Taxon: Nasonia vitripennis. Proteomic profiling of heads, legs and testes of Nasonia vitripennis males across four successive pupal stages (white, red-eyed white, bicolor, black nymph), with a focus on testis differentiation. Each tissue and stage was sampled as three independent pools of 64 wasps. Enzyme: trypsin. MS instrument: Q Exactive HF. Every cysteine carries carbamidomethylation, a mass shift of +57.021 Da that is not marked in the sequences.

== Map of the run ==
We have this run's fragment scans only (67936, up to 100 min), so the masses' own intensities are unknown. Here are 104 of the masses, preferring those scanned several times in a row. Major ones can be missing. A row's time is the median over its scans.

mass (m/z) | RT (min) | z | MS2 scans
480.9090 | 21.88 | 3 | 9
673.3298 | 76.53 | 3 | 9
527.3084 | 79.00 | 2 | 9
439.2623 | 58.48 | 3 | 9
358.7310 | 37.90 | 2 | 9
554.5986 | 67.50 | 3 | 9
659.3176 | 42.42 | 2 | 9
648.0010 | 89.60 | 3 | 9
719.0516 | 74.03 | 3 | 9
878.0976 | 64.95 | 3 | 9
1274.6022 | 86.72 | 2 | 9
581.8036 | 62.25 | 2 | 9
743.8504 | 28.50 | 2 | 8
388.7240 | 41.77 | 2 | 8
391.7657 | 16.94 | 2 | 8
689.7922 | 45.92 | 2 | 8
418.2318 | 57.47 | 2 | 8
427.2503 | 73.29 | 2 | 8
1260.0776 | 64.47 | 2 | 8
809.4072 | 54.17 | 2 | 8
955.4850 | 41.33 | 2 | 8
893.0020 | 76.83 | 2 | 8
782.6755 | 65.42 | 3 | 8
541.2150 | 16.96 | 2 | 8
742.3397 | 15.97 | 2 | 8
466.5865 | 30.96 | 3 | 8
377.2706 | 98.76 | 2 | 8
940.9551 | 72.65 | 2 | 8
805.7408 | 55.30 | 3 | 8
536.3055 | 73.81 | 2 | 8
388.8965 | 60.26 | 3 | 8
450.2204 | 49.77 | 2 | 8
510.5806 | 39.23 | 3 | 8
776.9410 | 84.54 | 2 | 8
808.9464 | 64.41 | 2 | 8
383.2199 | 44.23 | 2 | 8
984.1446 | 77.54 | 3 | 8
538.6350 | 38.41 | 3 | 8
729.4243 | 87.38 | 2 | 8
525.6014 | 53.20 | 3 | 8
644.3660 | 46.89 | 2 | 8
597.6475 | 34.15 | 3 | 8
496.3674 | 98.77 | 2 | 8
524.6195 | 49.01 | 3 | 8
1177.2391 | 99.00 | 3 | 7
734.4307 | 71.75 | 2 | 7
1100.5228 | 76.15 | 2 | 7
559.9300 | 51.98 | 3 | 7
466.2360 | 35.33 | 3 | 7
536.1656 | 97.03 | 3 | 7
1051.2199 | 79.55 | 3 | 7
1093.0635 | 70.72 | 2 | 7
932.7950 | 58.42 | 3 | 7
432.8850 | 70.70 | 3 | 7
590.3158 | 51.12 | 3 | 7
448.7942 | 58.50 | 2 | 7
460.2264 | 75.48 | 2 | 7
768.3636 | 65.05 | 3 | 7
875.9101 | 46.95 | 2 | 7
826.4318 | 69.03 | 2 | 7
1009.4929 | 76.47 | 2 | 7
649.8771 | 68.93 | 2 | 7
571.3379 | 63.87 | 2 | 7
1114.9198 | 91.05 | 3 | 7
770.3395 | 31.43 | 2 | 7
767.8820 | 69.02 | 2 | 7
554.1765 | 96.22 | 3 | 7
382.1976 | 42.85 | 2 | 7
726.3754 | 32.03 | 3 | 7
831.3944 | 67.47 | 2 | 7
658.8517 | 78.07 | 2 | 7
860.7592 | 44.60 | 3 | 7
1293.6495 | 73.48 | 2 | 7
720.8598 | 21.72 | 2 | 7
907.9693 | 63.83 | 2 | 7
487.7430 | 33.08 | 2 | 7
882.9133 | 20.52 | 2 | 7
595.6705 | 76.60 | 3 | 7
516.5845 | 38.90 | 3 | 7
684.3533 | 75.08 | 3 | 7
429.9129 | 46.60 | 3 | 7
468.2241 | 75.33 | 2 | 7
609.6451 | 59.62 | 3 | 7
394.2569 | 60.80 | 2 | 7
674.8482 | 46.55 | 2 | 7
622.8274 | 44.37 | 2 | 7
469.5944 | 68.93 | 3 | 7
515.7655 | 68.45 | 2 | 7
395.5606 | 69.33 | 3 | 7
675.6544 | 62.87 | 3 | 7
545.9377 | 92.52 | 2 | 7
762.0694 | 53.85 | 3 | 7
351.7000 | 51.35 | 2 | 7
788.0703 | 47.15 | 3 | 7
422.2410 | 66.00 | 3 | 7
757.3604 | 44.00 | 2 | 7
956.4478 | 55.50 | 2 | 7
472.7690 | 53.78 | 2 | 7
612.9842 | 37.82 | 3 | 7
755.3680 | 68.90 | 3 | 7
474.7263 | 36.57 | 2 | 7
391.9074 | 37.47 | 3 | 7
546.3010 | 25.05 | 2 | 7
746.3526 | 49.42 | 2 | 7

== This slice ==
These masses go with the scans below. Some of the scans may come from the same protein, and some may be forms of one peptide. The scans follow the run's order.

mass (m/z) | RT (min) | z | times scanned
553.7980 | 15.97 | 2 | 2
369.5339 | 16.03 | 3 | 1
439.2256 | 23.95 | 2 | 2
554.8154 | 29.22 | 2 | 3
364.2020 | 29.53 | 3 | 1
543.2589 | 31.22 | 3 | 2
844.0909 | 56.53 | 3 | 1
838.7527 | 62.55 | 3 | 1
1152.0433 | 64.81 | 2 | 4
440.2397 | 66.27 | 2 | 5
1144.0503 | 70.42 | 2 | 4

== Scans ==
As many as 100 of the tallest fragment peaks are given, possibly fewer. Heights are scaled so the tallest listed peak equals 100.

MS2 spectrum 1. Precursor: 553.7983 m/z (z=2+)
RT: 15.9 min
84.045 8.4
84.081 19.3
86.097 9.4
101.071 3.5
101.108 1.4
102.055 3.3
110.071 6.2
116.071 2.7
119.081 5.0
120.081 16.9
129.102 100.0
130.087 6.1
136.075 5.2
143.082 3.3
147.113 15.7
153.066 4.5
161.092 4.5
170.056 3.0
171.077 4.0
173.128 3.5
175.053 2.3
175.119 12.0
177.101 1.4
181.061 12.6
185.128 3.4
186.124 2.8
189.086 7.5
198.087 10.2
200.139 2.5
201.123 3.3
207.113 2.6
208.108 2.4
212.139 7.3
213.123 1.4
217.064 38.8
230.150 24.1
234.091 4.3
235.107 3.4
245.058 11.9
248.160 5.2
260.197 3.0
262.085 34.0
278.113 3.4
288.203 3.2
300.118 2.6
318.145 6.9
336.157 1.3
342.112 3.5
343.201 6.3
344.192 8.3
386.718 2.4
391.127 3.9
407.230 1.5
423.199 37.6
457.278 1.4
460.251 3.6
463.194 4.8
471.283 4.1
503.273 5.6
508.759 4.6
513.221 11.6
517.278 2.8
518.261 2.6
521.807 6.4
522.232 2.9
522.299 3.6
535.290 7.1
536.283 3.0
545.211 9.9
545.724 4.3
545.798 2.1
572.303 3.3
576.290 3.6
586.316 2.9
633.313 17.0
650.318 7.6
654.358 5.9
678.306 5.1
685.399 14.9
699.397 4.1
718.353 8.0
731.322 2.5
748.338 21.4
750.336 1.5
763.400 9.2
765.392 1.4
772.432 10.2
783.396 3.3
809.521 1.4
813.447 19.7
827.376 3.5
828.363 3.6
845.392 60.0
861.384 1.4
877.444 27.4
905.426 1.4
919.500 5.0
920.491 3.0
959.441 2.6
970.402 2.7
Peptide candidates: {"TKNLDQM[Oxidation]LK": "confident, 99%"}
Protein: Failed axon connections (A0A7M7HDJ2)
Peaks accounted for:
mz,ion
84.045,imm. Q-NH3
84.081,imm. K-NH3
86.097,imm. L/I
101.071,imm. Q
101.108,imm. K
129.102,y1-H2O
130.087,y1-NH3
147.113,y1
212.139,b2-H2O
213.123,b2-NH3
230.150,b2
260.197,y2
344.192,b3
407.230,y3
457.278,b4
503.273,y8++
517.278,y4-H2O
518.261,y4-NH3
535.290,y4
572.303,b5
586.316,y5-CH4SO
650.318,y5
763.400,y6
783.396,b7-CH4SO
813.447,y7-CH4SO
877.444,y7

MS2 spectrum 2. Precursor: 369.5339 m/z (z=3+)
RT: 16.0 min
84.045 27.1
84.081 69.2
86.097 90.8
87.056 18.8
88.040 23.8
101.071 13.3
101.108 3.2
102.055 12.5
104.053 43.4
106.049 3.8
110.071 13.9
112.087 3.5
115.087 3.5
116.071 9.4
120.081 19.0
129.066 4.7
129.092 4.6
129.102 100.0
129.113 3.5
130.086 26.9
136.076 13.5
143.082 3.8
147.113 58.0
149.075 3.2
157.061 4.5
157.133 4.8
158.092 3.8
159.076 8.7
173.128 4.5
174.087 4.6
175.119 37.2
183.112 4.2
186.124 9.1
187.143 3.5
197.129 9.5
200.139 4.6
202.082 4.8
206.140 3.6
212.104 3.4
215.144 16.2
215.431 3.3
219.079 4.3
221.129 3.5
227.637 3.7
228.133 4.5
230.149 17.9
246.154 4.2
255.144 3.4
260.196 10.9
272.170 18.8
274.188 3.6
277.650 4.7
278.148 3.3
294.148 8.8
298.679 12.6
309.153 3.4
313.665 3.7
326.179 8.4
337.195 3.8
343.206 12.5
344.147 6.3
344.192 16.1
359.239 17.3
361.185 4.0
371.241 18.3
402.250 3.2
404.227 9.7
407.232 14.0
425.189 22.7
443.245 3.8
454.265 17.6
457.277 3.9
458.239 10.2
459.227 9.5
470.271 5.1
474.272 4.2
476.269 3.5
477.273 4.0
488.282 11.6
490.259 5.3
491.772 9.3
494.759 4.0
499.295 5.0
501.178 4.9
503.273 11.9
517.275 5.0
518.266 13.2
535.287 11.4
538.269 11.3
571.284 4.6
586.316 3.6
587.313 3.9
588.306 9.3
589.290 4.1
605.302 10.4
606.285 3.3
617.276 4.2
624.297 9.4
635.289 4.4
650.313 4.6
Same neutral mass as scan 1, in a different charge state and at about the same time. Recurring here: that scan's b3, b4, y1, y2, y3, y4, y5 and y8++.
Peptide candidates: {"TKNLDQM[Oxidation]LK": "confident, 99%"}
Protein: Failed axon connections (A0A7M7HDJ2)
Peaks accounted for:
mz,ion
84.045,imm. Q-NH3
84.081,imm. K-NH3
86.097,imm. L/I
87.056,imm. N
88.040,imm. D
101.071,imm. Q
101.108,imm. K
104.053,imm. M
129.102,y1-H2O
130.086,y1-NH3
147.113,y1
230.149,b2
260.196,y2
277.650,b5-H2O++
326.179,b3-H2O
344.192,b3
407.232,y3
457.277,b4
494.759,y8-NH3++
503.273,y8++
517.275,y4-H2O
518.266,y4-NH3
535.287,y4
586.316,y5-CH4SO
650.313,y5

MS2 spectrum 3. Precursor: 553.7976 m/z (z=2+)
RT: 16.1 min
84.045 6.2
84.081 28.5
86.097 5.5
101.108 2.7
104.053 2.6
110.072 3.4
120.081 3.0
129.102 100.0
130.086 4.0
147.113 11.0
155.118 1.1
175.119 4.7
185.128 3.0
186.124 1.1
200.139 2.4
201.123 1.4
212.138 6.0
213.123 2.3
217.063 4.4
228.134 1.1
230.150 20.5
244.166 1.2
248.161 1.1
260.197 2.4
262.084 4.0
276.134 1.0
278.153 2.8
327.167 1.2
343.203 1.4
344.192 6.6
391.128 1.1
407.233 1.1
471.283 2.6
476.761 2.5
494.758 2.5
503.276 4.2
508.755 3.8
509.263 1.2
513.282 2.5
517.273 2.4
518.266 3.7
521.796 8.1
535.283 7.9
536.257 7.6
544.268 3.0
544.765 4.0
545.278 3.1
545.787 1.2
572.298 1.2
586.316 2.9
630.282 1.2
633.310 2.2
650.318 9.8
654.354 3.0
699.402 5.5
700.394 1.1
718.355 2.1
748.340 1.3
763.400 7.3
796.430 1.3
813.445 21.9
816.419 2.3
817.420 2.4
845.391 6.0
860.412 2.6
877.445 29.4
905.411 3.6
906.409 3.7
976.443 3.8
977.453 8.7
Same neutral mass as scan 2, in a different charge state and at about the same time. Shared peaks include scan 2's b2, b3, y1, y2, y3, y5 and y8++.
Peptide candidates: {"TKNLDQM[Oxidation]LK": "confident, 99%"}
Protein: Failed axon connections (A0A7M7HDJ2)
Peaks accounted for:
mz,ion
84.045,imm. Q-NH3
84.081,imm. K-NH3
86.097,imm. L/I
101.108,imm. K
104.053,imm. M
129.102,y1-H2O
130.086,y1-NH3
147.113,y1
212.138,b2-H2O
213.123,b2-NH3
230.150,b2
260.197,y2
327.167,b3-NH3
344.192,b3
391.128,DQM[Oxidation] internal
407.233,y3
494.758,y8-NH3++
503.276,y8++
518.266,y4-NH3
521.796,precursor-CH4SO++
545.278,precursor-NH3++
572.298,b5
586.316,y5-CH4SO
650.318,y5
699.402,y6-CH4SO
763.400,y6
813.445,y7-CH4SO
860.412,y7-NH3
877.445,y7

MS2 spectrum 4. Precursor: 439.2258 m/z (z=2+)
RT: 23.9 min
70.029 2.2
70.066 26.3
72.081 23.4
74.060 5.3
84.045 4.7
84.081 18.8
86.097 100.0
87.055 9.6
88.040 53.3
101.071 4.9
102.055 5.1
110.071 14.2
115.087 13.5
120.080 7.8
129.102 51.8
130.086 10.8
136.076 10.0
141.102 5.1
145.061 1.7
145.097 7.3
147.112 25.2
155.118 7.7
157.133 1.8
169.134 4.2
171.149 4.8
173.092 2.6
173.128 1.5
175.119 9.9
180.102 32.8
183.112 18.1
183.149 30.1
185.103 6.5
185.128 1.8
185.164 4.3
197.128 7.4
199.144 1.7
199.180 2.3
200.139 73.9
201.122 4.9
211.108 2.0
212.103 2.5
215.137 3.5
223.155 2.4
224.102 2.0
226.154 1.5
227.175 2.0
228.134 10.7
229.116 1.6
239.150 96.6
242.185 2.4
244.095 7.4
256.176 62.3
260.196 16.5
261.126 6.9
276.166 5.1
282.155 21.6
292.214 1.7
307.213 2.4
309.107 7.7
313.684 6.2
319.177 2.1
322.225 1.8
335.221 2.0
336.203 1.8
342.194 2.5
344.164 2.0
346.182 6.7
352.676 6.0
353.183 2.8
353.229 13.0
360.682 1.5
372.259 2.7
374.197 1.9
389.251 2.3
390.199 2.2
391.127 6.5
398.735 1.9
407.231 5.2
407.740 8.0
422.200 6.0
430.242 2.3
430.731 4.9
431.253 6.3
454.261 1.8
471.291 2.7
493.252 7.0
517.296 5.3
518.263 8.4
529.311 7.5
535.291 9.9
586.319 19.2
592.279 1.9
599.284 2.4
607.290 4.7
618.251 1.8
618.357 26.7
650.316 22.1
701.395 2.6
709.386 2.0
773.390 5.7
Relative to scan 2, this peptide measures about 229.14 Da lighter. The peaks in common include that scan's y1, y2, y3, y4 and y5. Shifted by that mass: scan 2's b4 to 228.134 (b2 here).
Peptide candidates: {"NLDQM[Oxidation]LK": "confident, 99%"}
Protein: Failed axon connections (A0A7M7HDJ2)
Peaks accounted for:
mz,ion
84.045,imm. Q-NH3
84.081,imm. K-NH3
86.097,imm. L/I
87.055,a1
88.040,imm. D
101.071,imm. Q
129.102,y1-H2O
130.086,y1-NH3
147.112,y1
200.139,a2
211.108,b2-NH3
228.134,b2
242.185,y2-H2O
260.196,y2
391.127,DQM[Oxidation] internal
407.231,y3
471.291,y4-CH4SO
518.263,y4-NH3
535.291,y4
586.319,y5-CH4SO
618.251,b5
650.316,y5

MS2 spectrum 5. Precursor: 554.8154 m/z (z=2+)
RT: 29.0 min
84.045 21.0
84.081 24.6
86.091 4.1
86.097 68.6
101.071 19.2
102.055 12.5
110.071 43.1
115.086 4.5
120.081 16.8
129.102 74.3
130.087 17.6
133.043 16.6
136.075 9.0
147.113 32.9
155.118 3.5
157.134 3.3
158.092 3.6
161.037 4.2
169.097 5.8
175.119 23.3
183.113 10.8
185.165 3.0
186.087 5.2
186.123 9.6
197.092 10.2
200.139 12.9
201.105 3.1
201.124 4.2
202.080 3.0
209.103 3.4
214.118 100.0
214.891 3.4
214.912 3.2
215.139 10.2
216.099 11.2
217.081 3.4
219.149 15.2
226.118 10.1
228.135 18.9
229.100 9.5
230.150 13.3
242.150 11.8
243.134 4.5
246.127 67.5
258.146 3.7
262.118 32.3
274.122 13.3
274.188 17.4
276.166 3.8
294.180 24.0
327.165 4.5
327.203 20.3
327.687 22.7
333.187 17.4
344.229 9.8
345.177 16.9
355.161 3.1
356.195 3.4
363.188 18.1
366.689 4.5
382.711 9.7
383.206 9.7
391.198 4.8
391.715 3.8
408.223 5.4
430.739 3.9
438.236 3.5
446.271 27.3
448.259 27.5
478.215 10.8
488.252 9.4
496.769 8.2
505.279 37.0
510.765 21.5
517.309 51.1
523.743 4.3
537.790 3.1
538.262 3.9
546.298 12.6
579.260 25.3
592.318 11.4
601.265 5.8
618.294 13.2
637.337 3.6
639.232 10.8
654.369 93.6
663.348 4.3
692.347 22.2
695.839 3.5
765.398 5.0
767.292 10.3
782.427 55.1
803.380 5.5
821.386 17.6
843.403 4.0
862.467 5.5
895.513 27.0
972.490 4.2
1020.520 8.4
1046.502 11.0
Peptide candidates: {"VNLQHALGTR": "confident, 99%"}
Protein: Failed axon connections (A0A7M7HDJ2)
Peaks accounted for:
mz,ion
84.045,imm. Q-NH3
86.097,imm. L/I
101.071,imm. Q
110.071,imm. H
158.092,y1-NH3
175.119,y1
186.123,a2
197.092,b2-NH3
200.139,NL-CO internal
209.103,HA internal
214.118,b2
228.135,NL internal
242.150,LQ internal
276.166,y2
327.203,b3
327.687,y6++
333.187,y3
356.195,NLQ internal
382.711,y7-H2O++
383.206,y7-NH3++
391.715,y7++
438.236,b4-NH3
446.271,y4
448.259,y8++
496.769,y9-NH3++
505.279,y9++
517.309,y5
546.298,precursor-NH3++
592.318,b5
637.337,y6-NH3
654.369,y6
765.398,y7-NH3
782.427,y7
895.513,y8
Apparently also in the isolation window: CLTKDPQELTDSEK [z=3] - y1 147.113, b2 274.122, y3 363.188, y4 478.215, y5 579.260, b5 618.294, y6 692.347, y7 821.386, b7 843.403, y9 1046.502

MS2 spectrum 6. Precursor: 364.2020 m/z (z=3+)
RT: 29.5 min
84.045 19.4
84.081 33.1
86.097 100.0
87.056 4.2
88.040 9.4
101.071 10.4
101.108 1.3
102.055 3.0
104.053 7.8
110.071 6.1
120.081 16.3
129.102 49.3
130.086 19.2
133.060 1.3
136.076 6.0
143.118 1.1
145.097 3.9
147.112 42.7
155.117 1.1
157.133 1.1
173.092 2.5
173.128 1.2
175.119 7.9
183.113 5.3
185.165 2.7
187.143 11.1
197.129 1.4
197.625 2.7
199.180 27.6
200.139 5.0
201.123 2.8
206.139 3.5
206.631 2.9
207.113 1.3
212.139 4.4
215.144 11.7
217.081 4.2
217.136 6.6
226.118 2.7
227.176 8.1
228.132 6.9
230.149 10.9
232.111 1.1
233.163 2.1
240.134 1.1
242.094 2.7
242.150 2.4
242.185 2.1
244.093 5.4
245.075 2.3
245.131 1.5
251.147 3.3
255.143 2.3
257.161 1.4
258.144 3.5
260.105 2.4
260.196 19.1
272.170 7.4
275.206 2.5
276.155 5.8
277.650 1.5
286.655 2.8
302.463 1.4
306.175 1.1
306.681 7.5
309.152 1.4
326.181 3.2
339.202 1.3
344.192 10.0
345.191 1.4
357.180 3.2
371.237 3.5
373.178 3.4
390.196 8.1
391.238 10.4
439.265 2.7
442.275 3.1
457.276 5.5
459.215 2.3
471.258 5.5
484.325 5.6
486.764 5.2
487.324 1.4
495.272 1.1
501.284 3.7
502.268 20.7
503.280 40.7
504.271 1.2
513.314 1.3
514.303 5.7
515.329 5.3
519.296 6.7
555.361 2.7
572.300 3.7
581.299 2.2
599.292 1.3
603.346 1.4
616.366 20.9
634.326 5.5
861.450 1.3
Against scan 2, the neutral mass is about 16.00 Da lighter. The peaks in common include scan 2's b2, b3, b4, y1 and y2. Shifted by that mass, divided by the ion's charge: scan 2's y3 to 391.238, y4 to 519.296, y5 to 634.326, y8++ to 495.272.
Peptide candidates: {"TKNLDQMLK": "confident, 99%"}
Protein: Failed axon connections (A0A7M7HDJ2)
Peaks accounted for:
mz,ion
84.045,imm. Q-NH3
84.081,imm. K-NH3
86.097,imm. L/I
87.056,imm. N
88.040,imm. D
101.071,imm. Q
101.108,imm. K
104.053,imm. M
129.102,y1-H2O
130.086,y1-NH3
147.112,y1
212.139,b2-H2O
230.149,b2
242.185,y2-H2O
260.196,y2
277.650,b5-H2O++
286.655,b5++
309.152,y5-NH3++
326.181,b3-H2O
344.192,b3
391.238,y3
439.265,b4-H2O
457.276,b4
471.258,KNLD internal
486.764,y8-NH3++
495.272,y8++
501.284,y4-H2O
502.268,y4-NH3
519.296,y4
572.300,b5
634.326,y5
861.450,y7

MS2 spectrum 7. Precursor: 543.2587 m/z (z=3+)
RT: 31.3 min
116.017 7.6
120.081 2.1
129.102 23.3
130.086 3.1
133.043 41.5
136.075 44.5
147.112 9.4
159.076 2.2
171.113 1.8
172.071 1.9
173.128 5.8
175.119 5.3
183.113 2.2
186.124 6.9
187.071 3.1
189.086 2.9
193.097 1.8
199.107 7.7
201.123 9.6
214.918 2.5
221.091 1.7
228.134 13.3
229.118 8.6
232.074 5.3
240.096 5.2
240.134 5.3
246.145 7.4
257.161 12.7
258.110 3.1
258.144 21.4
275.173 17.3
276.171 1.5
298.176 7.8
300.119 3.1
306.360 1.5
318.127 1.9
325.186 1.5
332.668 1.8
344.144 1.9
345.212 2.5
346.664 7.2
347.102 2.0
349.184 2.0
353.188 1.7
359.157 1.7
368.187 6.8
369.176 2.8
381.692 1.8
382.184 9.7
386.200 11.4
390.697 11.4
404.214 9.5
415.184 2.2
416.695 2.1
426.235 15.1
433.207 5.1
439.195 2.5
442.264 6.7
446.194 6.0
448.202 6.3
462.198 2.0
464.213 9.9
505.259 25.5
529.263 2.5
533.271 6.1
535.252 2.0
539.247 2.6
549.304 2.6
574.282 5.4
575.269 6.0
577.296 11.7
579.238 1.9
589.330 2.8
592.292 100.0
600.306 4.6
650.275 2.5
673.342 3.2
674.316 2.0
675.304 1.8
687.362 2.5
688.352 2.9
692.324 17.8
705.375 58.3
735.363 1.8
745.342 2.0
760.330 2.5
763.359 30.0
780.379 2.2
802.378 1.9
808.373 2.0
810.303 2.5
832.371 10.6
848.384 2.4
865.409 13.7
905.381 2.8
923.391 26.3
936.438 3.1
Peptide candidates: {"YGKDIDACLSTEQK": "confident, 99%"}
Protein: Failed axon connections (A0A7M7HDJ2)
Peaks accounted for:
mz,ion
129.102,y1-H2O
130.086,y1-NH3
133.043,imm. C(cam)
136.075,imm. Y
147.112,y1
159.076,DA-CO internal
173.128,LS-CO internal
183.113,LS-H2O internal
186.124,GK internal
187.071,DA internal
189.086,ST internal
193.097,a2
201.123,LS internal
221.091,b2
229.118,DI internal
232.074,AC internal
240.096,EQ-H2O internal
257.161,y2-H2O
258.110,EQ internal
258.144,y2-NH3
275.173,y2
300.119,STE-H2O internal
318.127,STE internal
344.144,DID internal
346.664,b6++
347.102,DAC internal
349.184,b3
353.188,y6++
359.157,TEQ internal
382.184,b7++
386.200,y3-H2O
404.214,y3
415.184,DIDA internal
433.207,y7++
462.198,b8++
464.213,b4
505.259,y4
549.304,a5
574.282,y5-H2O
575.269,y5-NH3
577.296,b5
592.292,y5
674.316,b6-H2O
675.304,b6-NH3
687.362,y6-H2O
688.352,y6-NH3
692.324,b6
705.375,y6
735.363,a7
745.342,b7-H2O
763.359,b7
848.384,y7-NH3
865.409,y7
905.381,b8-H2O
923.391,b8
936.438,y8

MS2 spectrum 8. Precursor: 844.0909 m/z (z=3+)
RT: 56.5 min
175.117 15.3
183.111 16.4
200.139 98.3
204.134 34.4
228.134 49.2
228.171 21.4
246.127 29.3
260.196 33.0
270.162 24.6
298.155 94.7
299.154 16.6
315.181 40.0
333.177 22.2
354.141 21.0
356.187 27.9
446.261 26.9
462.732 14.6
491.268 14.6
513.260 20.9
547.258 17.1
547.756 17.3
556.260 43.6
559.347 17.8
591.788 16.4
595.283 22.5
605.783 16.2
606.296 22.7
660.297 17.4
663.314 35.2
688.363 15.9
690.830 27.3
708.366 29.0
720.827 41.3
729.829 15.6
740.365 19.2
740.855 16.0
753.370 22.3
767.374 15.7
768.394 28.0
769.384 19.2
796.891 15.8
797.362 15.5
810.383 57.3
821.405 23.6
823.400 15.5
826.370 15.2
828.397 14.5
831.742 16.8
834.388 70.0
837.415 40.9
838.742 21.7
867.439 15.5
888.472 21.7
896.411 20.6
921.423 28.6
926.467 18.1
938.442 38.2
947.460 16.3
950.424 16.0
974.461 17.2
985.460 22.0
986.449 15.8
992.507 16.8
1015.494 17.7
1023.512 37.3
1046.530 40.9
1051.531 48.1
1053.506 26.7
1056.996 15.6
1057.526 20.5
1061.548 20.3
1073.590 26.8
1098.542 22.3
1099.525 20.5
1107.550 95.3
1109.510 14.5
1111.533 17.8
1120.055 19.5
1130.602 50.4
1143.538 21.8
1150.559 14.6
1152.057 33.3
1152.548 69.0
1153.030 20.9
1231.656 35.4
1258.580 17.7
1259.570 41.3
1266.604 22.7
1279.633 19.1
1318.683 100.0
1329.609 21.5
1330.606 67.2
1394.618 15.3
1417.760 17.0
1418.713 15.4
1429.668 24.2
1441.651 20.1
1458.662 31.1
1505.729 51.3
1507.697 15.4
Peptide candidates: {"VKAQGM[Oxidation]GVHTPEEVLQFGCADLK": "fairly confident, 90%"}
Protein: Failed axon connections (A0A7M7HDJ2)
Peaks accounted for:
mz,ion
228.171,b2
260.196,y2
446.261,y4
513.260,b10++
606.296,y5
663.314,y6
690.830,b13++
740.365,b14++
753.370,y13++
810.383,y7
921.423,y8-NH3
938.442,y8
1051.531,y9
1143.538,y21-NH3++
1152.057,y21++
1279.633,y11
1505.729,y13
Apparently also in the isolation window: WKTEDQVSHVSTGGGASLELLEGK [z=3] - y2 204.134, b2 315.181, y3 333.177, y5 559.347, b5 660.297, b8 974.461, y11 1073.590, y12 1130.602, y13 1231.656, y14 1318.683, y15 1417.760

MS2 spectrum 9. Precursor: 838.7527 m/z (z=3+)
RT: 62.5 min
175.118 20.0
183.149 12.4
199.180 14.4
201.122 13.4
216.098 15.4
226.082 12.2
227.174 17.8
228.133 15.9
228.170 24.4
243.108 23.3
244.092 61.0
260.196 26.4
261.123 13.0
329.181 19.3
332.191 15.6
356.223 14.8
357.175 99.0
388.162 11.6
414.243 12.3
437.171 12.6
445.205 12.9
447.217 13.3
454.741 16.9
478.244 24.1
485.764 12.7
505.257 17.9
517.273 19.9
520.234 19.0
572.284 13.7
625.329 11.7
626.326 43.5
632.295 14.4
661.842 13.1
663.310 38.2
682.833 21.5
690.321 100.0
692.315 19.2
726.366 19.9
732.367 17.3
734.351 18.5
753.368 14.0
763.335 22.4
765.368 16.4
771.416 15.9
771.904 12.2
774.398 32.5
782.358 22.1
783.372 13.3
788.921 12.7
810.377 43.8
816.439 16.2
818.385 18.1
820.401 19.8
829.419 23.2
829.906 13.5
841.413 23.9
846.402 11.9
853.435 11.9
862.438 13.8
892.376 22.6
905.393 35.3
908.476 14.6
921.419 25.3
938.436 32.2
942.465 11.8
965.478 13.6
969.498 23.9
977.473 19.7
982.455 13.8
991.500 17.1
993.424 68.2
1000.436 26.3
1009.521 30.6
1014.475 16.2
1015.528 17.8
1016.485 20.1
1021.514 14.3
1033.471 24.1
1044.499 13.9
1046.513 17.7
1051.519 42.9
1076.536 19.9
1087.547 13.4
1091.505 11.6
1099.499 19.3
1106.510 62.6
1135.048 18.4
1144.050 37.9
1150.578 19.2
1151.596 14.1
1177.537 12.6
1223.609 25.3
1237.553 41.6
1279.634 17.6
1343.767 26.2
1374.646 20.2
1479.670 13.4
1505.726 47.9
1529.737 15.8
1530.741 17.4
Relative to scan 8, this peptide measures about 16.01 Da lighter. Recurring here: scan 8's y2, y6, y7, y8, y9, y11, y13 and y13++. Shifted by that mass, divided by the ion's charge: scan 8's b13++ to 682.833, b14++ to 732.367, y21++ to 1144.050.
Peptide candidates: {"VKAQGMGVHTPEEVLQFGCADLK": "confident, 99%"}
Protein: Failed axon connections (A0A7M7HDJ2)
Peaks accounted for:
mz,ion
228.170,b2
260.196,y2
388.162,AQGM internal
454.741,b9++
663.310,y6
682.833,b13++
732.367,b14++
753.368,y13++
771.416,b8
810.377,y7
908.476,b9
921.419,y8-NH3
938.436,y8
991.500,b10-H2O
1009.521,b10
1044.499,y19++
1051.519,y9
1135.048,y21-H2O++
1144.050,y21++
1150.578,y10
1279.634,y11
1505.726,y13
Apparently also in the isolation window: NELYPYTTPGAASLQSQPDGM[Oxidation]VR [z=3] - y1 175.118, b2 244.092, b3 357.175, y4 478.244, y6 690.321, y7 818.385, b8 982.455, y9 1033.471, y15 1529.737

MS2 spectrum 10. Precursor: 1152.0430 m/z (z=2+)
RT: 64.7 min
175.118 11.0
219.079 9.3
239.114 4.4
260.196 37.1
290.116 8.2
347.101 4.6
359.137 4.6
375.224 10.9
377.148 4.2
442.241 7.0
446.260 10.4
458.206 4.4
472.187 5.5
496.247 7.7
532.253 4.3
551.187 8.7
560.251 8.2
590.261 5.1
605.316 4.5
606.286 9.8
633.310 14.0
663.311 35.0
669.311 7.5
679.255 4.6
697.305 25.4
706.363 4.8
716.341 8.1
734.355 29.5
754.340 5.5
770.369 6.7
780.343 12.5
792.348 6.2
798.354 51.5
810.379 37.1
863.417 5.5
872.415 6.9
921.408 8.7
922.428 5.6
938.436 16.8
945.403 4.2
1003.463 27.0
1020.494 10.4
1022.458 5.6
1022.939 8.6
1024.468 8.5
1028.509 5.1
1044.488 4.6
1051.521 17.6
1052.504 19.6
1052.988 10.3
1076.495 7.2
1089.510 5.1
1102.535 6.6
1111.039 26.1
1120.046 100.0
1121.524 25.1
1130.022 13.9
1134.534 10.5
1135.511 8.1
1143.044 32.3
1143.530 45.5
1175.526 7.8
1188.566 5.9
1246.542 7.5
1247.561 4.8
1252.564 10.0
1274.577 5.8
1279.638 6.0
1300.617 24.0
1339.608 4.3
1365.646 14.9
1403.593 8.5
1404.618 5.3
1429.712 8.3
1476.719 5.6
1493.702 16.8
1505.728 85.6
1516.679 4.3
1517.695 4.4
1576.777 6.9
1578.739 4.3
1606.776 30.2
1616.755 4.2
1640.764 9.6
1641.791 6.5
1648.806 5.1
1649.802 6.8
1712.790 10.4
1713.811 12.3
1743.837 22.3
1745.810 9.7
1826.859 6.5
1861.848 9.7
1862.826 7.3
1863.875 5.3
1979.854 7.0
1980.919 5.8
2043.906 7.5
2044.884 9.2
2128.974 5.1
Against scan 8, the neutral mass is about 227.18 Da lighter. Shared peaks include that scan's y4, y5, y6, y7, y8, y9, y11 and y13.
Peptide candidates: {"AQGM[Oxidation]GVHTPEEVLQFGCADLK": "confident, 99%"}
Protein: Failed axon connections (A0A7M7HDJ2)
Peaks accounted for:
mz,ion
239.114,b3-H2O
260.196,y2
347.101,CAD internal
375.224,y3
446.260,y4
496.247,b6-CH4SO
532.253,a6
560.251,b6
606.286,y5
633.310,b7-CH4SO
663.311,y6
669.311,a7
697.305,b7
734.355,b8-CH4SO
780.343,b8-H2O
798.354,b8
810.379,y7
863.417,y15-H2O++
872.415,y15++
921.408,y8-NH3
938.436,y8
1020.494,y19-CH4SO++
1022.458,b19++
1051.521,y9
1052.504,y19++
1120.046,precursor-CH4SO++
1143.044,precursor-H2O++
1143.530,precursor-NH3++
1188.566,b12-CH4SO
1252.564,b12
1279.638,y11
1365.646,b13
1429.712,b14-CH4SO
1493.702,b14
1505.728,y13
1576.777,b15-CH4SO
1606.776,y14
1640.764,b15
1743.837,y15
2043.906,b19

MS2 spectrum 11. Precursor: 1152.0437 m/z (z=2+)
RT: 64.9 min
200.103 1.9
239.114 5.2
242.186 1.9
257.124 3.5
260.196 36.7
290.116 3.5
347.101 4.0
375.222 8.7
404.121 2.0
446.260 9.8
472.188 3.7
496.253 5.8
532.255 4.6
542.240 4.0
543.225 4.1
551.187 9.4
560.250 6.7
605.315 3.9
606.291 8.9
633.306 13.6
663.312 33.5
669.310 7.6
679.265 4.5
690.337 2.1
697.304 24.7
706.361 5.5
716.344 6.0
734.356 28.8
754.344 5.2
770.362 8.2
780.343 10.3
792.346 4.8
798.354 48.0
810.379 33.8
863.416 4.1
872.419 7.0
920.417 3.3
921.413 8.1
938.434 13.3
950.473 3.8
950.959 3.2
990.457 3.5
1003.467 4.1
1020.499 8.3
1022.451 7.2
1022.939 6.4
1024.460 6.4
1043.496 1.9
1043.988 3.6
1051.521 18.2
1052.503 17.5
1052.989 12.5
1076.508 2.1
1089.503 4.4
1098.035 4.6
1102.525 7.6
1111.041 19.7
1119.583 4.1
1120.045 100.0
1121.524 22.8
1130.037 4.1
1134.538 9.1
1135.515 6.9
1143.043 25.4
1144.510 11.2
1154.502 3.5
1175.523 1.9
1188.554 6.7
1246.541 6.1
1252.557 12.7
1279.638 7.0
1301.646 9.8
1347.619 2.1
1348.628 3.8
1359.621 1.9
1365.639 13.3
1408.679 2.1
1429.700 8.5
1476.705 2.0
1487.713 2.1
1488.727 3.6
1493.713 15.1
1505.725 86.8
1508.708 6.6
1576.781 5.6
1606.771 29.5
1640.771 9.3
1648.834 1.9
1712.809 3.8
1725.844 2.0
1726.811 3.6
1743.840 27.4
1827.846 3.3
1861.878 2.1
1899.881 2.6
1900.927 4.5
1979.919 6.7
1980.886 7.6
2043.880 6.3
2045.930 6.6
Same precursor as scan 10 and at about the same time. Shared peaks include that scan's y8, y9, y11, y13, y14, y15, y15++ and y19++.
Peptide candidates: {"AQGM[Oxidation]GVHTPEEVLQFGCADLK": "confident, 99%"}
Protein: Failed axon connections (A0A7M7HDJ2)
Peaks accounted for:
mz,ion
200.103,b2
239.114,b3-H2O
242.186,y2-H2O
257.124,b3
260.196,y2
347.101,CAD internal
375.222,y3
404.121,GCAD internal
446.260,y4
496.253,b6-CH4SO
532.255,a6
542.240,b6-H2O
543.225,b6-NH3
560.250,b6
606.291,y5
633.306,b7-CH4SO
663.312,y6
669.310,a7
697.304,b7
734.356,b8-CH4SO
770.362,a8
780.343,b8-H2O
798.354,b8
810.379,y7
863.416,y15-H2O++
872.419,y15++
920.417,y8-H2O
921.413,y8-NH3
938.434,y8
950.473,y17++
1020.499,y19-CH4SO++
1022.451,b19++
1024.460,b10
1043.496,y19-H2O++
1043.988,y19-NH3++
1051.521,y9
1052.503,y19++
1120.045,precursor-CH4SO++
1143.043,precursor-H2O++
1188.554,b12-CH4SO
1252.557,b12
1279.638,y11
1301.646,b13-CH4SO
1347.619,b13-H2O
1348.628,b13-NH3
1365.639,b13
1408.679,y12
1429.700,b14-CH4SO
1487.713,y13-H2O
1488.727,y13-H2O isotope
1493.713,b14
1505.725,y13
1576.781,b15-CH4SO
1606.771,y14
1640.771,b15
1725.844,y15-H2O
1726.811,y15-NH3
1743.840,y15
2043.880,b19

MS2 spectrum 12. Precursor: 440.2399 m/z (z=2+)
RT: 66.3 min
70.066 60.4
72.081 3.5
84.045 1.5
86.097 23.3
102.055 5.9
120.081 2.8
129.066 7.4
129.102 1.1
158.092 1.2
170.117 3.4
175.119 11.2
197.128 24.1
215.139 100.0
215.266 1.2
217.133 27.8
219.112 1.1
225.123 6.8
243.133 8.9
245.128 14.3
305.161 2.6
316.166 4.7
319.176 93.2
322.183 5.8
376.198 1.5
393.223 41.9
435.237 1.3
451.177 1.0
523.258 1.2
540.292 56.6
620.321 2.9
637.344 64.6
Peptide candidates: {"EIPFAFR": "confident, 99%"}
Protein: Failed axon connections (A0A7M7HDJ2)
Peaks accounted for:
mz,ion
70.066,imm. P
84.045,imm. E-H2O
86.097,imm. L/I
102.055,a1
120.081,imm. F
158.092,y1-NH3
175.119,y1
215.139,a2
217.133,PF-CO internal
219.112,FA internal
225.123,b2-H2O
243.133,b2
245.128,PF internal
305.161,y2-NH3
316.166,PFA internal
319.176,y5++
322.183,y2
376.198,y3-NH3
393.223,y3
540.292,y4
620.321,y5-NH3
637.344,y5

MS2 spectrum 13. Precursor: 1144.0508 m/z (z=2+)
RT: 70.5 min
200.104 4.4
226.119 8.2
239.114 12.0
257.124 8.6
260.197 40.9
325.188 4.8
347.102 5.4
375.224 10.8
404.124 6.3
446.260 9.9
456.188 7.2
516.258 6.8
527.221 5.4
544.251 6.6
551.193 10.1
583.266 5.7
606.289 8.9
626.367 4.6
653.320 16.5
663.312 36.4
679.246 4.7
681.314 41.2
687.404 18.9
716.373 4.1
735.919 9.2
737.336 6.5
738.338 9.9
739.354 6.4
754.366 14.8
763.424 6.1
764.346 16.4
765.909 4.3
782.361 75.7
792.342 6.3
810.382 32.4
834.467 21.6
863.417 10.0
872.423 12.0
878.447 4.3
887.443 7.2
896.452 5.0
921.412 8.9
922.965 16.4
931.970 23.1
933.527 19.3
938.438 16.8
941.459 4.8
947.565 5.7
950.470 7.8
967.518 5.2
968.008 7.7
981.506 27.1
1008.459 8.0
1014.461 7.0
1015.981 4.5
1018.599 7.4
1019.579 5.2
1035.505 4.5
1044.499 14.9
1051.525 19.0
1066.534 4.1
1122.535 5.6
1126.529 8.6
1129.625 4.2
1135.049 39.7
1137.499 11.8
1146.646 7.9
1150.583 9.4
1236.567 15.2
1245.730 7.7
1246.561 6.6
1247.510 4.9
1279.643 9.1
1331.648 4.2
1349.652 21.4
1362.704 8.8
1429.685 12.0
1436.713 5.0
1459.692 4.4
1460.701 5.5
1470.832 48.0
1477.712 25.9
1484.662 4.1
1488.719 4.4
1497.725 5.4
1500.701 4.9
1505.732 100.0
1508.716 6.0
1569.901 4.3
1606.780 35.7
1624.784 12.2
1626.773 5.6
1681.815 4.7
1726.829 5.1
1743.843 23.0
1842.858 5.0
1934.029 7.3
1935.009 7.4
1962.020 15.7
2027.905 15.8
Compared with scan 10, this peptide measures about 15.98 Da lighter. Recurring here: scan 10's y7, y8, y9, y11, y13, y14, y15 and y15++. Shifted by that mass: that scan's b7 to 681.314, b8 to 782.361, b12 to 1236.567, b13 to 1349.652, b14 to 1477.712.
Peptide candidates: {"AQGMGVHTPEEVLQFGCADLK": "confident, 99%"}
Protein: Failed axon connections (A0A7M7HDJ2)
Peaks accounted for:
mz,ion
200.104,b2
239.114,b3-H2O
257.124,b3
260.197,y2
347.102,CAD internal
375.224,y3
404.124,GCAD internal
446.260,y4
516.258,a6
544.251,b6
606.289,y5
653.320,a7
663.312,y6
681.314,b7
739.354,b14++
754.366,a8
764.346,b8-H2O
782.361,b8
810.382,y7
863.417,y15-H2O++
872.423,y15++
921.412,b17++
938.438,y8
941.459,y17-H2O++
950.470,y17++
1008.459,b10
1014.461,b19++
1015.981,y18++
1044.499,y19++
1051.525,y9
1135.049,precursor-H2O++
1137.499,b11
1150.583,y10
1236.567,b12
1279.643,y11
1331.648,b13-H2O
1349.652,b13
1459.692,b14-H2O
1460.701,b14-H2O isotope
1477.712,b14
1488.719,y13-NH3
1505.732,y13
1606.780,y14
1624.784,b15
1681.815,b16
1743.843,y15
2027.905,b19

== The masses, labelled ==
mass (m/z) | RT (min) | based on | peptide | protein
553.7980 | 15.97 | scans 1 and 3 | TKNLDQM[Oxidation]LK | Failed axon connections (A0A7M7HDJ2)
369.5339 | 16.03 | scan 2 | TKNLDQM[Oxidation]LK | Failed axon connections (A0A7M7HDJ2)
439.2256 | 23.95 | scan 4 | NLDQM[Oxidation]LK | Failed axon connections (A0A7M7HDJ2)
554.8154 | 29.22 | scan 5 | VNLQHALGTR | Failed axon connections (A0A7M7HDJ2)
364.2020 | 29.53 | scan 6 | TKNLDQMLK | Failed axon connections (A0A7M7HDJ2)
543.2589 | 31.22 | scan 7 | YGKDIDACLSTEQK | Failed axon connections (A0A7M7HDJ2)
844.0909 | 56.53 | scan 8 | VKAQGM[Oxidation]GVHTPEEVLQFGCADLK | Failed axon connections (A0A7M7HDJ2)
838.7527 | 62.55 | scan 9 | VKAQGMGVHTPEEVLQFGCADLK | Failed axon connections (A0A7M7HDJ2)
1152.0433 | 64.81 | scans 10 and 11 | AQGM[Oxidation]GVHTPEEVLQFGCADLK | Failed axon connections (A0A7M7HDJ2)
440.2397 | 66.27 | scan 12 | EIPFAFR | Failed axon connections (A0A7M7HDJ2)
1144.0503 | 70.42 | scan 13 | AQGMGVHTPEEVLQFGCADLK | Failed axon connections (A0A7M7HDJ2)

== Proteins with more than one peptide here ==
- Scans 1, 2, 3, 4, 5, 6, 7, 8, 9, 10, 11, 12 and 13: 7 peptides of Failed axon connections (A0A7M7HDJ2). These scans cover residues 182-195, 218-226, 230-239, 266-288 and 325-331 of its 425 residues.